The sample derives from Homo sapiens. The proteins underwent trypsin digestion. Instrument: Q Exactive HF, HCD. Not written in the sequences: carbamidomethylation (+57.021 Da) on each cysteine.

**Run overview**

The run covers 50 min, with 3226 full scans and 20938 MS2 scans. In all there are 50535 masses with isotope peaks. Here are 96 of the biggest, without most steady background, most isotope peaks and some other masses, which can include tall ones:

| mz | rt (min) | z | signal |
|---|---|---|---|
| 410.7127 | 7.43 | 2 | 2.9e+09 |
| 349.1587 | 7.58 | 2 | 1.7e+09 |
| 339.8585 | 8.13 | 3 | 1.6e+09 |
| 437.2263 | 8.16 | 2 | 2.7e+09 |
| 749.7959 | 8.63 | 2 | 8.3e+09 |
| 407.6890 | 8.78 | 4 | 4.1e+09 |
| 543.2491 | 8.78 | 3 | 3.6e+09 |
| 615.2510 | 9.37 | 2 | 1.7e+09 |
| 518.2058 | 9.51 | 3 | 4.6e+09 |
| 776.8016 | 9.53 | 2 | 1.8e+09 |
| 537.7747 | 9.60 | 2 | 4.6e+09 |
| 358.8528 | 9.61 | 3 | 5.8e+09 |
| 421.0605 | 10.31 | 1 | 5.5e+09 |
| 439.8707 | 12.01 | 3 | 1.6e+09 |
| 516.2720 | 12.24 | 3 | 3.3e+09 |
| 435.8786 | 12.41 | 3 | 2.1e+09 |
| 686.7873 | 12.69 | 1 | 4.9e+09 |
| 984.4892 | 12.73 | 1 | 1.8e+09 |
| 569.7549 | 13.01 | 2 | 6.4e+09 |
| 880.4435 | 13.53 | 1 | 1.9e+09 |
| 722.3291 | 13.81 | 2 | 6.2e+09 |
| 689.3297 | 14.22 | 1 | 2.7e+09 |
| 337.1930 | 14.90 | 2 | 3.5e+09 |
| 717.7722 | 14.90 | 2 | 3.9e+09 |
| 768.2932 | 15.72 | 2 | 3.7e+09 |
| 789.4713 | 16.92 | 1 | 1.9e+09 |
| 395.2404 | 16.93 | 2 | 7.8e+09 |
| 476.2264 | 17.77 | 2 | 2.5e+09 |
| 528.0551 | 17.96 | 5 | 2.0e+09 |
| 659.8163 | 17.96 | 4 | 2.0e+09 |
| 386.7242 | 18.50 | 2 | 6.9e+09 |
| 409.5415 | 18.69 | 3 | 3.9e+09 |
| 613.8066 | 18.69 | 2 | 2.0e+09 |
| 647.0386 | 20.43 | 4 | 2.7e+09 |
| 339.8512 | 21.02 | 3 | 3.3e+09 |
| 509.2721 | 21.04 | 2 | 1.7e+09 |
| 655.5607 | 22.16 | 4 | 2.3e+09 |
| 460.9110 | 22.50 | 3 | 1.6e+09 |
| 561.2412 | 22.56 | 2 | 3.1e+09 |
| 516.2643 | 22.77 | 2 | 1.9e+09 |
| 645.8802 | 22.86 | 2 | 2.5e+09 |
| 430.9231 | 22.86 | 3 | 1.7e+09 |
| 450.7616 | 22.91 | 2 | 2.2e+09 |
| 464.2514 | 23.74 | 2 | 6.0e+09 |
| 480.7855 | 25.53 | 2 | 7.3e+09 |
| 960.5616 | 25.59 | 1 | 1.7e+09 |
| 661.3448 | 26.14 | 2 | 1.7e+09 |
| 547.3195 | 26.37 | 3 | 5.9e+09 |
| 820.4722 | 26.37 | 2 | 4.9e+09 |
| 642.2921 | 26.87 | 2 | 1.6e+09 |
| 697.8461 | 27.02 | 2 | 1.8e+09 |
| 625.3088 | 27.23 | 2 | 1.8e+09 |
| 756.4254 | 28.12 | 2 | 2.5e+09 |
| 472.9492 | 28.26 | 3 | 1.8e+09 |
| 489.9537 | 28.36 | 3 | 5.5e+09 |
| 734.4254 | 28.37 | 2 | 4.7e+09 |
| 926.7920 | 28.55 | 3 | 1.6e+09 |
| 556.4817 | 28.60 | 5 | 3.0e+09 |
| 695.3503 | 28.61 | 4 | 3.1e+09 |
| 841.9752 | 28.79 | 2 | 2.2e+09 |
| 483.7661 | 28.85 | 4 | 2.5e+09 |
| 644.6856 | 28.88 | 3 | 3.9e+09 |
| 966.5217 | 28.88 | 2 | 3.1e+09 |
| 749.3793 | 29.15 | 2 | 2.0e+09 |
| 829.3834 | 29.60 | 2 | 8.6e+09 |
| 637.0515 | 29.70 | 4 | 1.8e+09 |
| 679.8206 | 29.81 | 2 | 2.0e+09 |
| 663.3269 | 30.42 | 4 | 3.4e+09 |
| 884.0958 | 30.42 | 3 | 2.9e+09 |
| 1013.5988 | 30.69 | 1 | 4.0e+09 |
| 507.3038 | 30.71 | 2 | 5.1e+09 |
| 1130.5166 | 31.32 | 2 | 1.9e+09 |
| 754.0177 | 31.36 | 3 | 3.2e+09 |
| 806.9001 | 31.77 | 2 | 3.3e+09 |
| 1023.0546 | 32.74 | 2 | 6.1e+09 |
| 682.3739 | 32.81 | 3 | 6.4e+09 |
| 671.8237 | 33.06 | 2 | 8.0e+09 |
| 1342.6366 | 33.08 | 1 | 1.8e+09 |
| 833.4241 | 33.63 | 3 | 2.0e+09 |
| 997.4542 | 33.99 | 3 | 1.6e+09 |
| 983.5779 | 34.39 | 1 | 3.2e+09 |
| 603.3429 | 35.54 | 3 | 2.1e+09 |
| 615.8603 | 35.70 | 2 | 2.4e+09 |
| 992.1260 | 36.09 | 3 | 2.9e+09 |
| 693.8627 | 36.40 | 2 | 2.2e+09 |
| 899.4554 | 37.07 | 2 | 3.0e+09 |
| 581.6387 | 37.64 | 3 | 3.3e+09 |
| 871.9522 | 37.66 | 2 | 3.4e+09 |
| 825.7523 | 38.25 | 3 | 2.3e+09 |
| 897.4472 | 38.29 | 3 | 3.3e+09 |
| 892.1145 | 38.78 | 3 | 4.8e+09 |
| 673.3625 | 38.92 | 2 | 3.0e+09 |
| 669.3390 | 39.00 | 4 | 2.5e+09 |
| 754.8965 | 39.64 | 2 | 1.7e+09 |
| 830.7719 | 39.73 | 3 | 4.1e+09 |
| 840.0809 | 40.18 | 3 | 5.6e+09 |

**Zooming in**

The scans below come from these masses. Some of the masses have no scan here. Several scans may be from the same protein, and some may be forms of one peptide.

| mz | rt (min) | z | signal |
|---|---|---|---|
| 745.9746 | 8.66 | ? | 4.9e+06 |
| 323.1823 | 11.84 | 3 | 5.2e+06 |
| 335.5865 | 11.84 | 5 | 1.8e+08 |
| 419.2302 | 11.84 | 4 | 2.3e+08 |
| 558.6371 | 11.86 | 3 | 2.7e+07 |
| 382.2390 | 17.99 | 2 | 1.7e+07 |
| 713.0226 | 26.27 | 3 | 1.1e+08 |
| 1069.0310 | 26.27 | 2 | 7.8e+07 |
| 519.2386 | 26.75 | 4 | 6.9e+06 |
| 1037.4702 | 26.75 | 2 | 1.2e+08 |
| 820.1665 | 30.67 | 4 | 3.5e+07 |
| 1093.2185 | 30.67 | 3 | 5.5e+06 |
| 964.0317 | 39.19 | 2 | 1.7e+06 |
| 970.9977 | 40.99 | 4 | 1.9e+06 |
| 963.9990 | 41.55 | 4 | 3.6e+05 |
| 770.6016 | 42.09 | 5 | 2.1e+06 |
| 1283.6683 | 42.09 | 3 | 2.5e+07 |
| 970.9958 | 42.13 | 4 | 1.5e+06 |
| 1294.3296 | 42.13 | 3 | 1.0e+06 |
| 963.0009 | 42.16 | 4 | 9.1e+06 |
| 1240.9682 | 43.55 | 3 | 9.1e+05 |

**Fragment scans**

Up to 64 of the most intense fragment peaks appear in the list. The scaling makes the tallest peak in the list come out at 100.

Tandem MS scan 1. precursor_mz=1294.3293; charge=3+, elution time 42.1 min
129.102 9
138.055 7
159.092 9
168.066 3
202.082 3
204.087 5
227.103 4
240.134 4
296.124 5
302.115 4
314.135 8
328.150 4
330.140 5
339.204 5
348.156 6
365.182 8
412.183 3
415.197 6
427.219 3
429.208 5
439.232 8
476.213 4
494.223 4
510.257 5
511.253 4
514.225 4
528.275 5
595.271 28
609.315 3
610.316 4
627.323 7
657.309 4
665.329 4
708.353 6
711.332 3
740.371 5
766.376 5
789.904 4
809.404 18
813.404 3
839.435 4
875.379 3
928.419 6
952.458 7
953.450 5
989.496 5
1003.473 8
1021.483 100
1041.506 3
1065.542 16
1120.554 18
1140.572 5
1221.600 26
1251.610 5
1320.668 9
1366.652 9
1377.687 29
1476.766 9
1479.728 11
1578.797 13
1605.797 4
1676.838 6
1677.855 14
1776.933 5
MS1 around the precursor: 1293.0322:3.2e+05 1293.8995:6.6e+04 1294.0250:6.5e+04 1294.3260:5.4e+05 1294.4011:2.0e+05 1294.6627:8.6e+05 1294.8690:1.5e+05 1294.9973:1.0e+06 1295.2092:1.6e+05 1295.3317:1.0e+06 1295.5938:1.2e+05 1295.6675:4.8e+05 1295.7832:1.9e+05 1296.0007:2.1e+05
Annotation: 1021.48 y8, 1377.69 y12, 595.27 y4, 1221.60 y10, 809.40 y6, 1120.55 y9, 1065.54 b8, 1677.86 b13, 1578.80 b12, 1479.73 b11, 1366.65 b10, 1476.77 y13, 159.09 immonium W, 1320.67 y11, 129.10 y1-H2O, 1003.47 y8-H2O, 365.18 y2, 314.14 internal-PDT, 439.23 b3, 952.46 b7, 348.16 y2-NH3, 708.35 y5, 1676.84 y15, 415.20 internal-IWD, 1776.93 b14, 740.37 b11++, 296.12 internal-PDT-H2O, 1251.61 b9, 330.14 internal-NSAG, 989.50 b16++, 766.38 b6, 789.90 b12++, 839.44 b13++, 302.12 internal-WD, 494.22 y3, 1605.80 y14, 328.15 internal-PET, 657.31 internal-PDTITE, 665.33 b5, 476.21 y3-H2O, 227.10 internal-PE, 202.08 internal-NS, 427.22 internal-PDTI
Putative peptide: KYFPETWIWDLVVVNSAGVAEVGVTVPDTITEW[Dioxidation]K
Confidence: fairly confident
Protein: Alpha-2-macroglobulin (A2M, P01023)

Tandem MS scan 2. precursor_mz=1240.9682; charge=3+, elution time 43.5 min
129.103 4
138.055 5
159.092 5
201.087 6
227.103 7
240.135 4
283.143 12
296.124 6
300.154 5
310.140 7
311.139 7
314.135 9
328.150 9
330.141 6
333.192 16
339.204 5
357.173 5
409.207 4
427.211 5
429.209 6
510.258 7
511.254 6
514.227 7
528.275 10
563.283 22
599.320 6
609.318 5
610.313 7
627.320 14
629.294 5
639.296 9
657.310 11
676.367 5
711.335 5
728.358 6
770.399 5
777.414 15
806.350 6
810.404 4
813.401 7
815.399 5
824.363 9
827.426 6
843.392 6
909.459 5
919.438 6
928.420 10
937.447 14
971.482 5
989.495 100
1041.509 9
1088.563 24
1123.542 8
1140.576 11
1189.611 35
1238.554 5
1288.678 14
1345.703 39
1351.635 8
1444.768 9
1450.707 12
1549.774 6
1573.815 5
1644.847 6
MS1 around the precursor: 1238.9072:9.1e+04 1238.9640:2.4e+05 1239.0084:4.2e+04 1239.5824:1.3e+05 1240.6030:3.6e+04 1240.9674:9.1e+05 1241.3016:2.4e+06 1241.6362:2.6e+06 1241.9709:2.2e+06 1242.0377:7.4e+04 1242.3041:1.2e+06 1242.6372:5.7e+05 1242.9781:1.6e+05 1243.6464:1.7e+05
Annotation: 989.50 y8, 1345.70 y12, 1189.61 y10, 1088.56 y9, 563.28 y4, 333.19 y2, 777.41 y6, 937.45 b7, 1288.68 y11, 1450.71 b11, 283.14 a2, 657.31 internal-PDTITE, 824.36 b6, 314.14 internal-PDT, 1444.77 y13, 328.15 internal-PET, 1351.64 b10, 310.14 internal-PET-H2O, 227.10 internal-PE, 311.14 b2, 514.23 internal-PETW, 1549.77 b12, 806.35 b6-H2O, 330.14 internal-NSAG, 296.12 internal-PDT-H2O, 201.09 internal-AE, 1644.85 y15, 919.44 b7-H2O, 159.09 immonium W, 1573.82 y14, 300.15 internal-VAE, 1238.55 b9, 971.48 y8-H2O, 676.37 y5, 129.10 y1-H2O
Putative peptide: YFPETWIWDLVVVNSAGVAEVGVTVPDTITEWK
Confidence: confident
Protein: Alpha-2-macroglobulin (A2M, P01023)

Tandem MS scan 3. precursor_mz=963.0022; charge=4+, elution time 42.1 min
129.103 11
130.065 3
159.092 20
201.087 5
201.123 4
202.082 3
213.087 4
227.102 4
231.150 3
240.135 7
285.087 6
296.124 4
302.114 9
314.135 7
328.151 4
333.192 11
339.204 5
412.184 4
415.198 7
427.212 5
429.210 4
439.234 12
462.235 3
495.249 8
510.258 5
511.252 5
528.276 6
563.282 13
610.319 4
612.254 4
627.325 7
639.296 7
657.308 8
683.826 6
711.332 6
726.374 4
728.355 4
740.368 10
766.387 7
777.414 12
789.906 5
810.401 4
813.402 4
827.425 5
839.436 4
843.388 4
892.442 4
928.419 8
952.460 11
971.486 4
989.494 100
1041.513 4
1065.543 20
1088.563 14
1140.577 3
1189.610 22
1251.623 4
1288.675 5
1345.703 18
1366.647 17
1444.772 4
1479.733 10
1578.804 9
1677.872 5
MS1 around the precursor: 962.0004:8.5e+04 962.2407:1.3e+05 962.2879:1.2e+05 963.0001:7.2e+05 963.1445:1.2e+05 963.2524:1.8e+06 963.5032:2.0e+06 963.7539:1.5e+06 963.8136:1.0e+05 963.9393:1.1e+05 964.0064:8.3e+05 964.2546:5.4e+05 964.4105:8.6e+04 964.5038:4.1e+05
Relative to scan 1, the neutral mass is about 31.99 Da lighter. Shared peaks include scan 1's b9, b10, b11, b11++, b12, b12++, b13 and b13++. Shifted by that mass: scan 1's y2 to 333.19, y3 to 462.24, y4 to 563.28, y6 to 777.41, y8 to 989.49.
Annotation: 989.49 y8, 1189.61 y10, 159.09 immonium W, 1065.54 b8, 1345.70 y12, 1366.65 b10, 1088.56 y9, 563.28 y4, 439.23 b3, 777.41 y6, 333.19 y2, 952.46 b7, 129.10 y1-H2O, 1479.73 b11, 740.37 b11++, 1578.80 b12, 302.11 internal-WD, 495.25 y8++, 657.31 internal-PDTITE, 415.20 internal-IWD, 314.14 internal-PDT, 683.83 b10++, 1677.87 b13, 201.09 internal-AE, 789.91 b12++, 1288.68 y11, 892.44 y7, 213.09 internal-PD, 839.44 b13++, 971.49 y8-H2O, 1444.77 y13, 296.12 internal-PDT-H2O, 328.15 internal-PET, 227.10 internal-PE, 1251.62 b9, 201.12 internal-VT, 462.24 y3, 202.08 internal-NS
Putative peptide: KYFPETWIWDLVVVNSAGVAEVGVTVPDTITEWK
Confidence: confident
Protein: Alpha-2-macroglobulin (A2M, P01023)

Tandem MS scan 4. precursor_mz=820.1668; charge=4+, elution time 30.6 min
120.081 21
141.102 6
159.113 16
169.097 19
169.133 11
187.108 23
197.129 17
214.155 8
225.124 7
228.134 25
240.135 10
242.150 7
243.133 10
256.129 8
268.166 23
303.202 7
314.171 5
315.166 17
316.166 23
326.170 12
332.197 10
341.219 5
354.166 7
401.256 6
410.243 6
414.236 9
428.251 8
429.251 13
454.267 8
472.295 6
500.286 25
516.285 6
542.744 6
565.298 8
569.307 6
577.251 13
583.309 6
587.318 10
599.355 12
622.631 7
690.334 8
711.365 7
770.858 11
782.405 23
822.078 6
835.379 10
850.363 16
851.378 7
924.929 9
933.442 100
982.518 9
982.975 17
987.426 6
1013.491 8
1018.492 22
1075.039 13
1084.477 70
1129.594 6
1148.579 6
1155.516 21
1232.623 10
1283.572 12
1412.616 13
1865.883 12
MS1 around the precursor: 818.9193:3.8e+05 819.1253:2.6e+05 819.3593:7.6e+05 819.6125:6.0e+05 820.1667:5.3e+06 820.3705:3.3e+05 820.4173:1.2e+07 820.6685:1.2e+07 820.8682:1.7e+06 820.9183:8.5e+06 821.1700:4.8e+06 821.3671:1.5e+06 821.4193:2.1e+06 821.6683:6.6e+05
Annotation: 933.44 y16++, 1084.48 y9, 228.13 internal-VQ, 500.29 internal-PAFLA, 268.17 b3-H2O, 316.17 internal-PAF, 187.11 b2, 1018.49 y18++, 120.08 immonium F, 1155.52 y10, 169.10 b2-H2O, 315.17 internal-SVQ, 982.98 y17++, 197.13 internal-VP, 159.11 a2, 850.36 y7, 1412.62 y12, 577.25 y5, 1075.04 y19++, 429.25 internal-PAFL, 599.36 internal-PAFLAV, 326.17 internal-PVE, 1283.57 y11, 1865.88 y16, 770.86 y13++, 169.13 internal-VP-CO, 835.38 y14++, 243.13 internal-LE, 1232.62 y22++, 332.20 internal-AFL, 414.24 b4, 982.52 b10, 924.93 y16-NH3++, 256.13 internal-ASP, 214.16 internal-QL-CO, 454.27 internal-PVEK, 428.25 internal-SVQL, 690.33 y6, 242.15 internal-QL, 711.37 internal-PVEKEQ, 622.63 y16+++, 225.12 internal-LE-H2O, 822.08 y22+++, 987.43 y8, 1129.59 b11, 542.74 y9++, 1148.58 y20++, 583.31 internal-PVEKE, 314.17 internal-LEA, 341.22 internal-VQL
Putative peptide: VSVQLEASPAFLAVPVEKEQAPHCICANGR
Confidence: confident
Protein: Alpha-2-macroglobulin (A2M, P01023)

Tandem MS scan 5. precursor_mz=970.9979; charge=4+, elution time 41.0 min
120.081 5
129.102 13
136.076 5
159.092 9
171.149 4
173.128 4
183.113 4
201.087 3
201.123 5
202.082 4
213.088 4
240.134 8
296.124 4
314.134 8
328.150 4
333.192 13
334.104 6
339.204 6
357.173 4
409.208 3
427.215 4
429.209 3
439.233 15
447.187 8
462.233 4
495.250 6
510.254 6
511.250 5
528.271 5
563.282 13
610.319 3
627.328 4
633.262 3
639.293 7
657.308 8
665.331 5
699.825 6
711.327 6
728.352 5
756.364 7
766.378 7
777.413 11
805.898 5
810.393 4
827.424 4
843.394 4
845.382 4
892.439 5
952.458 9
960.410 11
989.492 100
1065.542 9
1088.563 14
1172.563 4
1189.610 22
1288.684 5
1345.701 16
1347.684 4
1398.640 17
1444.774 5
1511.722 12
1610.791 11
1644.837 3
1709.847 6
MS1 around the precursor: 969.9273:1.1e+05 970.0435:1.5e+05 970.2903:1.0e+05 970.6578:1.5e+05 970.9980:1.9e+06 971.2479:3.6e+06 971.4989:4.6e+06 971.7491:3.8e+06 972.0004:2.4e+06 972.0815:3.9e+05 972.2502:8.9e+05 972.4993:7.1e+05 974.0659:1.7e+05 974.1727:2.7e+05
Same neutral mass as scan 1, in a different charge state. A modification may sit on another residue here, which would move the fragments between the two sites. Recurring here: scan 1's b3, b5, b6, b7 and b8.
Annotation: 989.49 y8, 1189.61 y10, 1398.64 b10, 1345.70 y12, 439.23 b3, 1088.56 y9, 563.28 y4, 129.10 y1-H2O, 333.19 y2, 1511.72 b11, 777.41 y6, 1610.79 b12, 952.46 b7, 159.09 immonium W, 1065.54 b8, 314.13 internal-PDT, 657.31 internal-PDTITE, 447.19 internal-IW[Dioxidation]D, 766.38 b6, 756.36 b11++, 495.25 y8++, 334.10 internal-W[Dioxidation]D, 699.83 b10++, 1709.85 b13, 805.90 b12++, 528.27 internal-PDTIT, 892.44 y7, 120.08 immonium F, 201.12 internal-VT, 1288.68 y11, 665.33 b5, 136.08 immonium Y, 1444.77 y13, 213.09 internal-PD, 328.15 internal-PET, 183.11 internal-VT-H2O, 173.13 internal-VT-CO, 296.12 internal-PDT-H2O, 202.08 internal-NS, 462.23 y3, 845.38 internal-PETWIW[Dioxidation], 201.09 internal-AE, 633.26 internal-WIW[Dioxidation]D, 1644.84 y15
Putative peptide: KYFPETWIW[Dioxidation]DLVVVNSAGVAEVGVTVPDTITEWK
Confidence: fairly confident
Protein: Alpha-2-macroglobulin (A2M, P01023)

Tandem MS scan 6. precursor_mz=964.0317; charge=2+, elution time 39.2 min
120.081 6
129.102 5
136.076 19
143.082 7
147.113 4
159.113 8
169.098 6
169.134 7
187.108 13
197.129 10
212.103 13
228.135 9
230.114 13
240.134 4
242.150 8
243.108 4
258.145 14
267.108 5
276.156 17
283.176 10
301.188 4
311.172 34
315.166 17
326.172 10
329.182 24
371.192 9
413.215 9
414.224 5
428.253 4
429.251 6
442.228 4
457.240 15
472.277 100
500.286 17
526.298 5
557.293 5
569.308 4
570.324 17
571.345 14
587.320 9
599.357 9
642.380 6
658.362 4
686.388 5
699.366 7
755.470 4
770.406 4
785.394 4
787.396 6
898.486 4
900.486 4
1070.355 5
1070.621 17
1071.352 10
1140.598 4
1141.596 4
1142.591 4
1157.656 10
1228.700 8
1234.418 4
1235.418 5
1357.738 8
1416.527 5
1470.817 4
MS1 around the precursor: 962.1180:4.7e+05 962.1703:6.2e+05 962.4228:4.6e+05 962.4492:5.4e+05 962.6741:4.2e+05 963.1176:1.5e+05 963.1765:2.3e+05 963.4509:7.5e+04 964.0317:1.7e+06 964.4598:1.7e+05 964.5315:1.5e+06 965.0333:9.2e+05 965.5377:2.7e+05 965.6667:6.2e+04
Annotation: 472.28 y4, 311.17 b3-H2O, 329.18 b3, 500.29 internal-PAFLA, 1070.62 y10, 315.17 internal-SVQ, 276.16 y2, 570.32 b5, 457.24 b4, 571.35 y5, 258.15 y2-H2O, 230.11 b2, 212.10 b2-H2O, 187.11 internal-SV, 1157.66 y11, 326.17 internal-PVE, 197.13 internal-VP, 228.14 internal-VQ, 599.36 internal-PAFLAV, 371.19 internal-QLE, 1228.70 y12, 159.11 internal-SV-CO, 1357.74 y13, 242.15 internal-QL, 169.13 internal-VP-CO, 699.37 b6, 143.08 b1, 429.25 internal-PAFL, 169.10 internal-PA, 120.08 immonium F, 642.38 y6, 129.10 y1-H2O, 1470.82 y14, 755.47 y7, 770.41 b7, 301.19 a3, 147.11 y1, 442.23 internal-QLEA, 428.25 internal-SVQL
Putative peptide: [Carbamyl]-VSVQLEASPAFLAVPVEK
Confidence: fairly confident
Protein: Alpha-2-macroglobulin (A2M, P01023)

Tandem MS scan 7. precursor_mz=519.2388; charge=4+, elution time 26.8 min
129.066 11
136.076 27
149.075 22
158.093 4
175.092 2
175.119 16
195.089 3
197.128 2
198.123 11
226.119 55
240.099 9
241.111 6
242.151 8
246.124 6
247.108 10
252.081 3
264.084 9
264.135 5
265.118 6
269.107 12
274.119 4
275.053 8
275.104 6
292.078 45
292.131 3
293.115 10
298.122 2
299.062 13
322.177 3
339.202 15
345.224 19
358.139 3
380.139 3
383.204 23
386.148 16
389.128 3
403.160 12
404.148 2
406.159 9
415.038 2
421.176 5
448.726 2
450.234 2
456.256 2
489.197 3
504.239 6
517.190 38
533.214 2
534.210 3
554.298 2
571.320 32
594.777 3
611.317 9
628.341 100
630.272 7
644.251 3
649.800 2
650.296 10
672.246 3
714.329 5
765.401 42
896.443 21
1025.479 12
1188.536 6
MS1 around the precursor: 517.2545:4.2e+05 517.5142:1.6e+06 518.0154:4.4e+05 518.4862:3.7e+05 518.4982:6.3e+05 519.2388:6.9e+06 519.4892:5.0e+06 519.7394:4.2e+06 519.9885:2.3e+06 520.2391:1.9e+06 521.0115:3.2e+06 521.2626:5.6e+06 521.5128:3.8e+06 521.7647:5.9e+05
Annotation: 628.34 y6, 226.12 internal-PQ, 292.08 b2, 765.40 y7, 517.19 b4, 571.32 y5, 136.08 immonium Y, 383.20 y7++, 896.44 y8, 345.22 y3, 175.12 y1, 386.15 internal-CPQ, 339.20 internal-PQL, 269.11 internal-MH, 1025.48 y9, 198.12 internal-PQ-CO, 650.30 y11-NH3++, 293.12 internal-YE, 264.08 a2, 611.32 y6-NH3, 242.15 internal-QL, 630.27 b5, 241.11 internal-MH-CO, 275.10 internal-YE-H2O, 265.12 internal-YE-CO, 1188.54 y10, 504.24 y9-H2O++, 264.14 internal-QY-CO, 714.33 y12-NH3++, 158.09 y1-NH3, 389.13 b3, 195.09 internal-HG, 594.78 y10++, 292.13 internal-QY, 489.20 a4, 456.26 y4-H2O, 448.73 y8++, 649.80 y11-H2O++, 554.30 y5-NH3
Putative peptide: MCPQLQQYEMHGPEGLR
Confidence: confident
Protein: Alpha-2-macroglobulin (A2M, P01023)

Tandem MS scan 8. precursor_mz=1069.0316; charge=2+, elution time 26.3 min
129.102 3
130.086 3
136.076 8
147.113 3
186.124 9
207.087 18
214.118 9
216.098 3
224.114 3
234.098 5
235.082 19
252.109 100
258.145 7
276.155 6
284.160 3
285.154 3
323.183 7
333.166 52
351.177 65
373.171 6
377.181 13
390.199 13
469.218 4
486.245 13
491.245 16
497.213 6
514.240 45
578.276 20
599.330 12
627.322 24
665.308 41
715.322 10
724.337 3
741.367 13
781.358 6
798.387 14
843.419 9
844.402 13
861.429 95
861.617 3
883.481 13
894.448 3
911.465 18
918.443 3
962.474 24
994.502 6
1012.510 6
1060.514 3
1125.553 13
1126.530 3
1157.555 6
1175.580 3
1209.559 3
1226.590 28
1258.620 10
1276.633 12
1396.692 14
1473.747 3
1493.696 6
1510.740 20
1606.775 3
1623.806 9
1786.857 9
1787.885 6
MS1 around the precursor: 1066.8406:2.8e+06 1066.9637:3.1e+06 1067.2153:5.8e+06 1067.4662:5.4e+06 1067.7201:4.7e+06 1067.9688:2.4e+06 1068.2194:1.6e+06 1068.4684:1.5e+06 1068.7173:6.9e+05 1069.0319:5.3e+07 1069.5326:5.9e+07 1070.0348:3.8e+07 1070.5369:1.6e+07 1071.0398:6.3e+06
Annotation: 252.11 b2, 861.43 y8, 351.18 b3, 333.17 b3-H2O, 514.24 b4, 665.31 y6, 1226.59 y11, 627.32 b5, 962.47 y9, 1510.74 y14, 578.28 y5, 235.08 b2-NH3, 911.47 b8, 491.25 y4, 798.39 b7, 1396.69 y13, 1125.55 y10, 390.20 y3, 377.18 internal-NVY, 883.48 a8, 486.25 a4, 741.37 b6, 844.40 y8-NH3, 1276.63 b11, 599.33 a5, 1258.62 b11-H2O, 214.12 internal-NV, 1623.81 y15, 186.12 internal-NV-CO, 843.42 y8-H2O, 136.08 immonium Y, 323.18 a3, 258.15 y2-H2O, 276.16 y2, 1493.70 y14-NH3, 781.36 b7-NH3, 497.21 b4-NH3, 994.50 b9-H2O, 1012.51 b9, 373.17 y3-NH3, 234.10 b2-H2O, 894.45 b8-NH3, 147.11 y1, 1175.58 b10, 284.16 internal-PVS, 224.11 a2, 1209.56 y11-NH3, 216.10 internal-TN, 724.34 b6-NH3, 130.09 y1-NH3, 1060.51 parent-NH3++, 129.10 y1-H2O, 1606.78 y15-NH3, 285.15 internal-ING
Putative peptide: HNVYINGITYTPVSSTNEK
Confidence: confident
Protein: Alpha-2-macroglobulin (A2M, P01023)

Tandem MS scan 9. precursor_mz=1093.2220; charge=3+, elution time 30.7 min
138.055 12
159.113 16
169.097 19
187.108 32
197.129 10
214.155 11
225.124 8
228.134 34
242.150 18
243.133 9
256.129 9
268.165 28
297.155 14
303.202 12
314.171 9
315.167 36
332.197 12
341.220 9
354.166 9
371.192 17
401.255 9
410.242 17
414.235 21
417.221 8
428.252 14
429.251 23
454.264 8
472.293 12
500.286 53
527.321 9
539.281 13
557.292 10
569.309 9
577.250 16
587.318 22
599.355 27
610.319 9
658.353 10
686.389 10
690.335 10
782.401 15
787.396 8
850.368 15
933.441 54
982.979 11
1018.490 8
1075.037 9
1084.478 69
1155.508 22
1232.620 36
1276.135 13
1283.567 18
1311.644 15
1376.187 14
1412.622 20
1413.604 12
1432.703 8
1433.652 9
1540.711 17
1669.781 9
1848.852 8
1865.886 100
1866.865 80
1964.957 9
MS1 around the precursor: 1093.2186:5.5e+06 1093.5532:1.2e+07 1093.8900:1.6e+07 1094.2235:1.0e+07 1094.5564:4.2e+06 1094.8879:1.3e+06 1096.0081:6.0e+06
The same neutral mass as scan 4, at another charge and at about the same time. Shared peaks include scan 4's y11, y12, y16, y16++, y17++, y18++, y19++ and y22++.
Annotation: 1865.89 y16, 1084.48 y9, 933.44 y16++, 500.29 internal-PAFLA, 1232.62 y22++, 315.17 internal-SVQ, 228.13 internal-VQ, 187.11 b2, 268.17 b3-H2O, 599.36 internal-PAFLAV, 429.25 internal-PAFL, 1155.51 y10, 414.24 b4, 1412.62 y12, 169.10 b2-H2O, 1283.57 y11, 242.15 internal-QL, 1540.71 y13, 371.19 internal-QLE, 577.25 y5, 159.11 a2, 1311.64 y24++, 850.37 y7, 428.25 internal-SVQL, 297.16 internal-QAP, 1376.19 y25++, 1276.14 y23++, 332.20 internal-AFL, 982.98 y17++, 214.16 internal-QL-CO, 197.13 internal-VP, 690.34 y6, 243.13 internal-LE, 256.13 internal-ASP, 1075.04 y19++, 527.32 b5, 1964.96 y17, 1669.78 y14, 341.22 internal-VQL, 314.17 internal-LEA, 1848.85 y16-NH3, 225.12 internal-LE-H2O, 1018.49 y18++, 417.22 y4, 454.26 internal-PVEK, 1432.70 y26++
Putative peptide: VSVQLEASPAFLAVPVEKEQAPHCICANGR
Confidence: confident
Protein: Alpha-2-macroglobulin (A2M, P01023)

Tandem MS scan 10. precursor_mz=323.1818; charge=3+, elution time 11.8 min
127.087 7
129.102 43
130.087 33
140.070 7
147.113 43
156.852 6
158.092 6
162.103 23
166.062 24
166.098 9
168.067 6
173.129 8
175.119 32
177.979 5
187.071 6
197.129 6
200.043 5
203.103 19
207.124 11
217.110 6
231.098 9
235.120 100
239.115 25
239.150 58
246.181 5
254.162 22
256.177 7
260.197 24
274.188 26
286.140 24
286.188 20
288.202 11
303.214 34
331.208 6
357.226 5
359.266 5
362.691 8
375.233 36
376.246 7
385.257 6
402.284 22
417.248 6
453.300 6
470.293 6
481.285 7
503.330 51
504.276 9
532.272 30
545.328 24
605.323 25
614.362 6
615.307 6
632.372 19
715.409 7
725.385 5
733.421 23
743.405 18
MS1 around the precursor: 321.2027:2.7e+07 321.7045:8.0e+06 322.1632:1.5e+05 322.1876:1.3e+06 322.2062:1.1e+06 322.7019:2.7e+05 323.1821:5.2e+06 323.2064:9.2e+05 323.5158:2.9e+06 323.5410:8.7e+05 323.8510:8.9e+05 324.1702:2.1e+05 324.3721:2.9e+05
Annotation: 235.12 b2, 503.33 y4, 147.11 y1, 129.10 y1-H2O, 303.21 y2, 130.09 y1-NH3, 733.42 y6, 402.28 y3, 286.19 y2-NH3, 632.37 y5, 207.12 a2, 715.41 y6-H2O, 217.11 b2-H2O, 614.36 y5-H2O, 385.26 y3-NH3, 357.23 internal-TVR
Putative peptide: PHTETVRK
Confidence: confident
Protein: Alpha-2-macroglobulin (A2M, P01023)

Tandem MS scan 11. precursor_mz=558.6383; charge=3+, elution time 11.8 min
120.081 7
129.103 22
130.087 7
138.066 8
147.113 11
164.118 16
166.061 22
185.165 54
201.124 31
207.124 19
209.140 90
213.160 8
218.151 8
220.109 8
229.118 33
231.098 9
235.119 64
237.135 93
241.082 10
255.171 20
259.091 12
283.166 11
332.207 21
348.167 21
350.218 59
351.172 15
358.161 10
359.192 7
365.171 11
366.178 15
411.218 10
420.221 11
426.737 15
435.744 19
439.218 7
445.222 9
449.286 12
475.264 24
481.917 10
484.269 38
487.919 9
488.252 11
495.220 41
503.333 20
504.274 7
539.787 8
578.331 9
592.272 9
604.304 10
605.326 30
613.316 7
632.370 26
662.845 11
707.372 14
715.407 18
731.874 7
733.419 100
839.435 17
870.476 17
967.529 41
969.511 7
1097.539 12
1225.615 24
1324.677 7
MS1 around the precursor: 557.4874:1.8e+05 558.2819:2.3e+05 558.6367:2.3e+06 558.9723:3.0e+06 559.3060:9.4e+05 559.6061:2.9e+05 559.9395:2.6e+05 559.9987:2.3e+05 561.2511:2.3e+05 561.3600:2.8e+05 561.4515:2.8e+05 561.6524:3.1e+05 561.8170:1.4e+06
Relative to scan 10, the neutral mass is about 706.37 Da heavier. The two peak together, so the shorter may have broken off the longer in the ion source. Recurring here: that scan's y1, y4, y5 and y6.
Annotation: 733.42 y6, 237.14 internal-VH, 209.14 internal-VH-CO, 235.12 internal-PH, 350.22 b3, 185.17 a2, 967.53 y8, 495.22 internal-HVEE, 484.27 y8++, 229.12 internal-VE, 201.12 internal-TV, 632.37 y5, 1225.62 y10, 475.26 y8-H2O++, 129.10 y1-H2O, 348.17 internal-HVE-H2O, 332.21 b3-H2O, 503.33 y4, 207.12 internal-PH-CO, 435.74 y7++, 715.41 y6-H2O, 870.48 y7, 366.18 internal-HVE, 426.74 y7-H2O++, 707.37 b6, 259.09 internal-EE, 449.29 b4, 147.11 y1, 488.25 y12+++ isotope, 662.85 y11++, 241.08 internal-EE-H2O, 604.30 y10-H2O++, 358.16 internal-VEE, 578.33 b5, 231.10 internal-TE, 487.92 y12+++, 539.79 y9-H2O++, 213.16 b2, 1324.68 y11, 130.09 y1-NH3, 613.32 y10++
Putative peptide: LVHVEEPHTETVRK
Confidence: confident
Protein: Alpha-2-macroglobulin (A2M, P01023)

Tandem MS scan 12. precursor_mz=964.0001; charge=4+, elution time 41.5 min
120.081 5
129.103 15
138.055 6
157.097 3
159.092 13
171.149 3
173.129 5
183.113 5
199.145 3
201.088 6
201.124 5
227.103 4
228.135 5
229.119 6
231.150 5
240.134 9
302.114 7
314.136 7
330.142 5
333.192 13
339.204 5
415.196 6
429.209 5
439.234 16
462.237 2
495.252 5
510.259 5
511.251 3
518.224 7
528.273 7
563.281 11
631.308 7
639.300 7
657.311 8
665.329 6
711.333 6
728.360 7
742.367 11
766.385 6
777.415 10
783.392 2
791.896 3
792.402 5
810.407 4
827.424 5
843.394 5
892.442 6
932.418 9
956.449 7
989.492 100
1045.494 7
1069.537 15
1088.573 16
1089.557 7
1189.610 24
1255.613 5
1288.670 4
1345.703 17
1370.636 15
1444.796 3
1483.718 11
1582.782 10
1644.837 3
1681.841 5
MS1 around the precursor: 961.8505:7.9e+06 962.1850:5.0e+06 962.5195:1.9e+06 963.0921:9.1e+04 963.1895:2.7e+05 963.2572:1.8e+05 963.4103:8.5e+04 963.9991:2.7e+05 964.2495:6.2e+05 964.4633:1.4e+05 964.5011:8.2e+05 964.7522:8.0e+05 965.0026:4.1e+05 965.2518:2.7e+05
Against scan 3, this peptide measures about 3.99 Da heavier. Recurring here: scan 3's y6, y7, y8, y8++, y9, y10, y11 and y12. Moved by the same mass: that scan's b7 to 956.45, b8 to 1069.54, b9 to 1255.61, b10 to 1370.64, b11 to 1483.72.
Annotation: 989.49 y8, 1189.61 y10, 1345.70 y12, 1088.57 y9, 439.23 b3, 129.10 y1-H2O, 1069.54 b8, 1370.64 b10, 159.09 immonium W, 333.19 y2, 1483.72 b11, 742.37 b11++, 563.28 y4, 777.42 y6, 1582.78 b12, 657.31 internal-PDTITE, 302.11 internal-WD, 518.22 internal-PETW[Trp->Kynurenin], 314.14 internal-PDT, 631.31 internal-PETW[Trp->Kynurenin]I, 956.45 b7, 766.39 b6, 229.12 internal-DL, 892.44 y7, 665.33 b5, 415.20 internal-IWD, 201.09 internal-AE, 120.08 immonium F, 1255.61 b9, 495.25 y8++, 183.11 internal-VT-H2O, 173.13 internal-VT-CO, 201.12 internal-VT, 228.14 internal-AGV, 792.40 b12++ isotope, 330.14 internal-NSAG, 1681.84 b13, 1288.67 y11, 227.10 internal-PE, 171.15 internal-VV-CO, 199.15 internal-VV, 791.90 b12++, 1644.84 y15, 157.10 internal-GV, 783.39 b12-NH3++, 462.24 y3
Putative peptide: KYFPETW[Trp->Kynurenin]IWDLVVVNSAGVAEVGVTVPDTITEWK
Confidence: fairly confident
Protein: Alpha-2-macroglobulin (A2M, P01023)

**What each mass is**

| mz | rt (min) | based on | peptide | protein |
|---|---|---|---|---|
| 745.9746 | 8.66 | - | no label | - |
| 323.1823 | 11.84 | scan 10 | PHTETVRK | A2M |
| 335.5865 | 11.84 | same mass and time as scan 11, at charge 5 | LVHVEEPHTETVRK | A2M |
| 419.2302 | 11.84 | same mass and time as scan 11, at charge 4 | LVHVEEPHTETVRK | A2M |
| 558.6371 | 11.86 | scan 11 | LVHVEEPHTETVRK | A2M |
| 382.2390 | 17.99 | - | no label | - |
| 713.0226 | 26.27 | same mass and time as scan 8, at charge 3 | HNVYINGITYTPVSSTNEK | A2M |
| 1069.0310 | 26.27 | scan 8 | HNVYINGITYTPVSSTNEK | A2M |
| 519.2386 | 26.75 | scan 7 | MCPQLQQYEMHGPEGLR | A2M |
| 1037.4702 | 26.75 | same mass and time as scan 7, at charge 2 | MCPQLQQYEMHGPEGLR | A2M |
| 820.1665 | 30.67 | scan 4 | VSVQLEASPAFLAVPVEKEQAPHCICANGR | A2M |
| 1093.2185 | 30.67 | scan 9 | VSVQLEASPAFLAVPVEKEQAPHCICANGR | A2M |
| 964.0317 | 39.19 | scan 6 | [Carbamyl]-VSVQLEASPAFLAVPVEK | A2M |
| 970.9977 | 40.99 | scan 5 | KYFPETWIW[Dioxidation]DLVVVNSAGVAEVGVTVPDTITEWK | A2M |
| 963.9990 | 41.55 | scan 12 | KYFPETW[Trp->Kynurenin]IWDLVVVNSAGVAEVGVTVPDTITEWK | A2M |
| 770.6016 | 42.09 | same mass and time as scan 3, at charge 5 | KYFPETWIWDLVVVNSAGVAEVGVTVPDTITEWK | A2M |
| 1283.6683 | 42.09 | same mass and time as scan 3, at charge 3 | KYFPETWIWDLVVVNSAGVAEVGVTVPDTITEWK | A2M |
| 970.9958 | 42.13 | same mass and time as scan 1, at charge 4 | KYFPETWIWDLVVVNSAGVAEVGVTVPDTITEW[Dioxidation]K | A2M |
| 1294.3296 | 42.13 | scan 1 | KYFPETWIWDLVVVNSAGVAEVGVTVPDTITEW[Dioxidation]K | A2M |
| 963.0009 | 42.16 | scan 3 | KYFPETWIWDLVVVNSAGVAEVGVTVPDTITEWK | A2M |
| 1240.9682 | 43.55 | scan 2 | YFPETWIWDLVVVNSAGVAEVGVTVPDTITEWK | A2M |

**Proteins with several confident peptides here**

- Scans 1, 2, 3, 4, 5, 6, 7, 8, 9, 10, 11 and 12: 8 peptides of Alpha-2-macroglobulin (A2M, P01023). These scans cover residues 646-664, 688-704, 720-766 and 824-853 of its 1474 residues.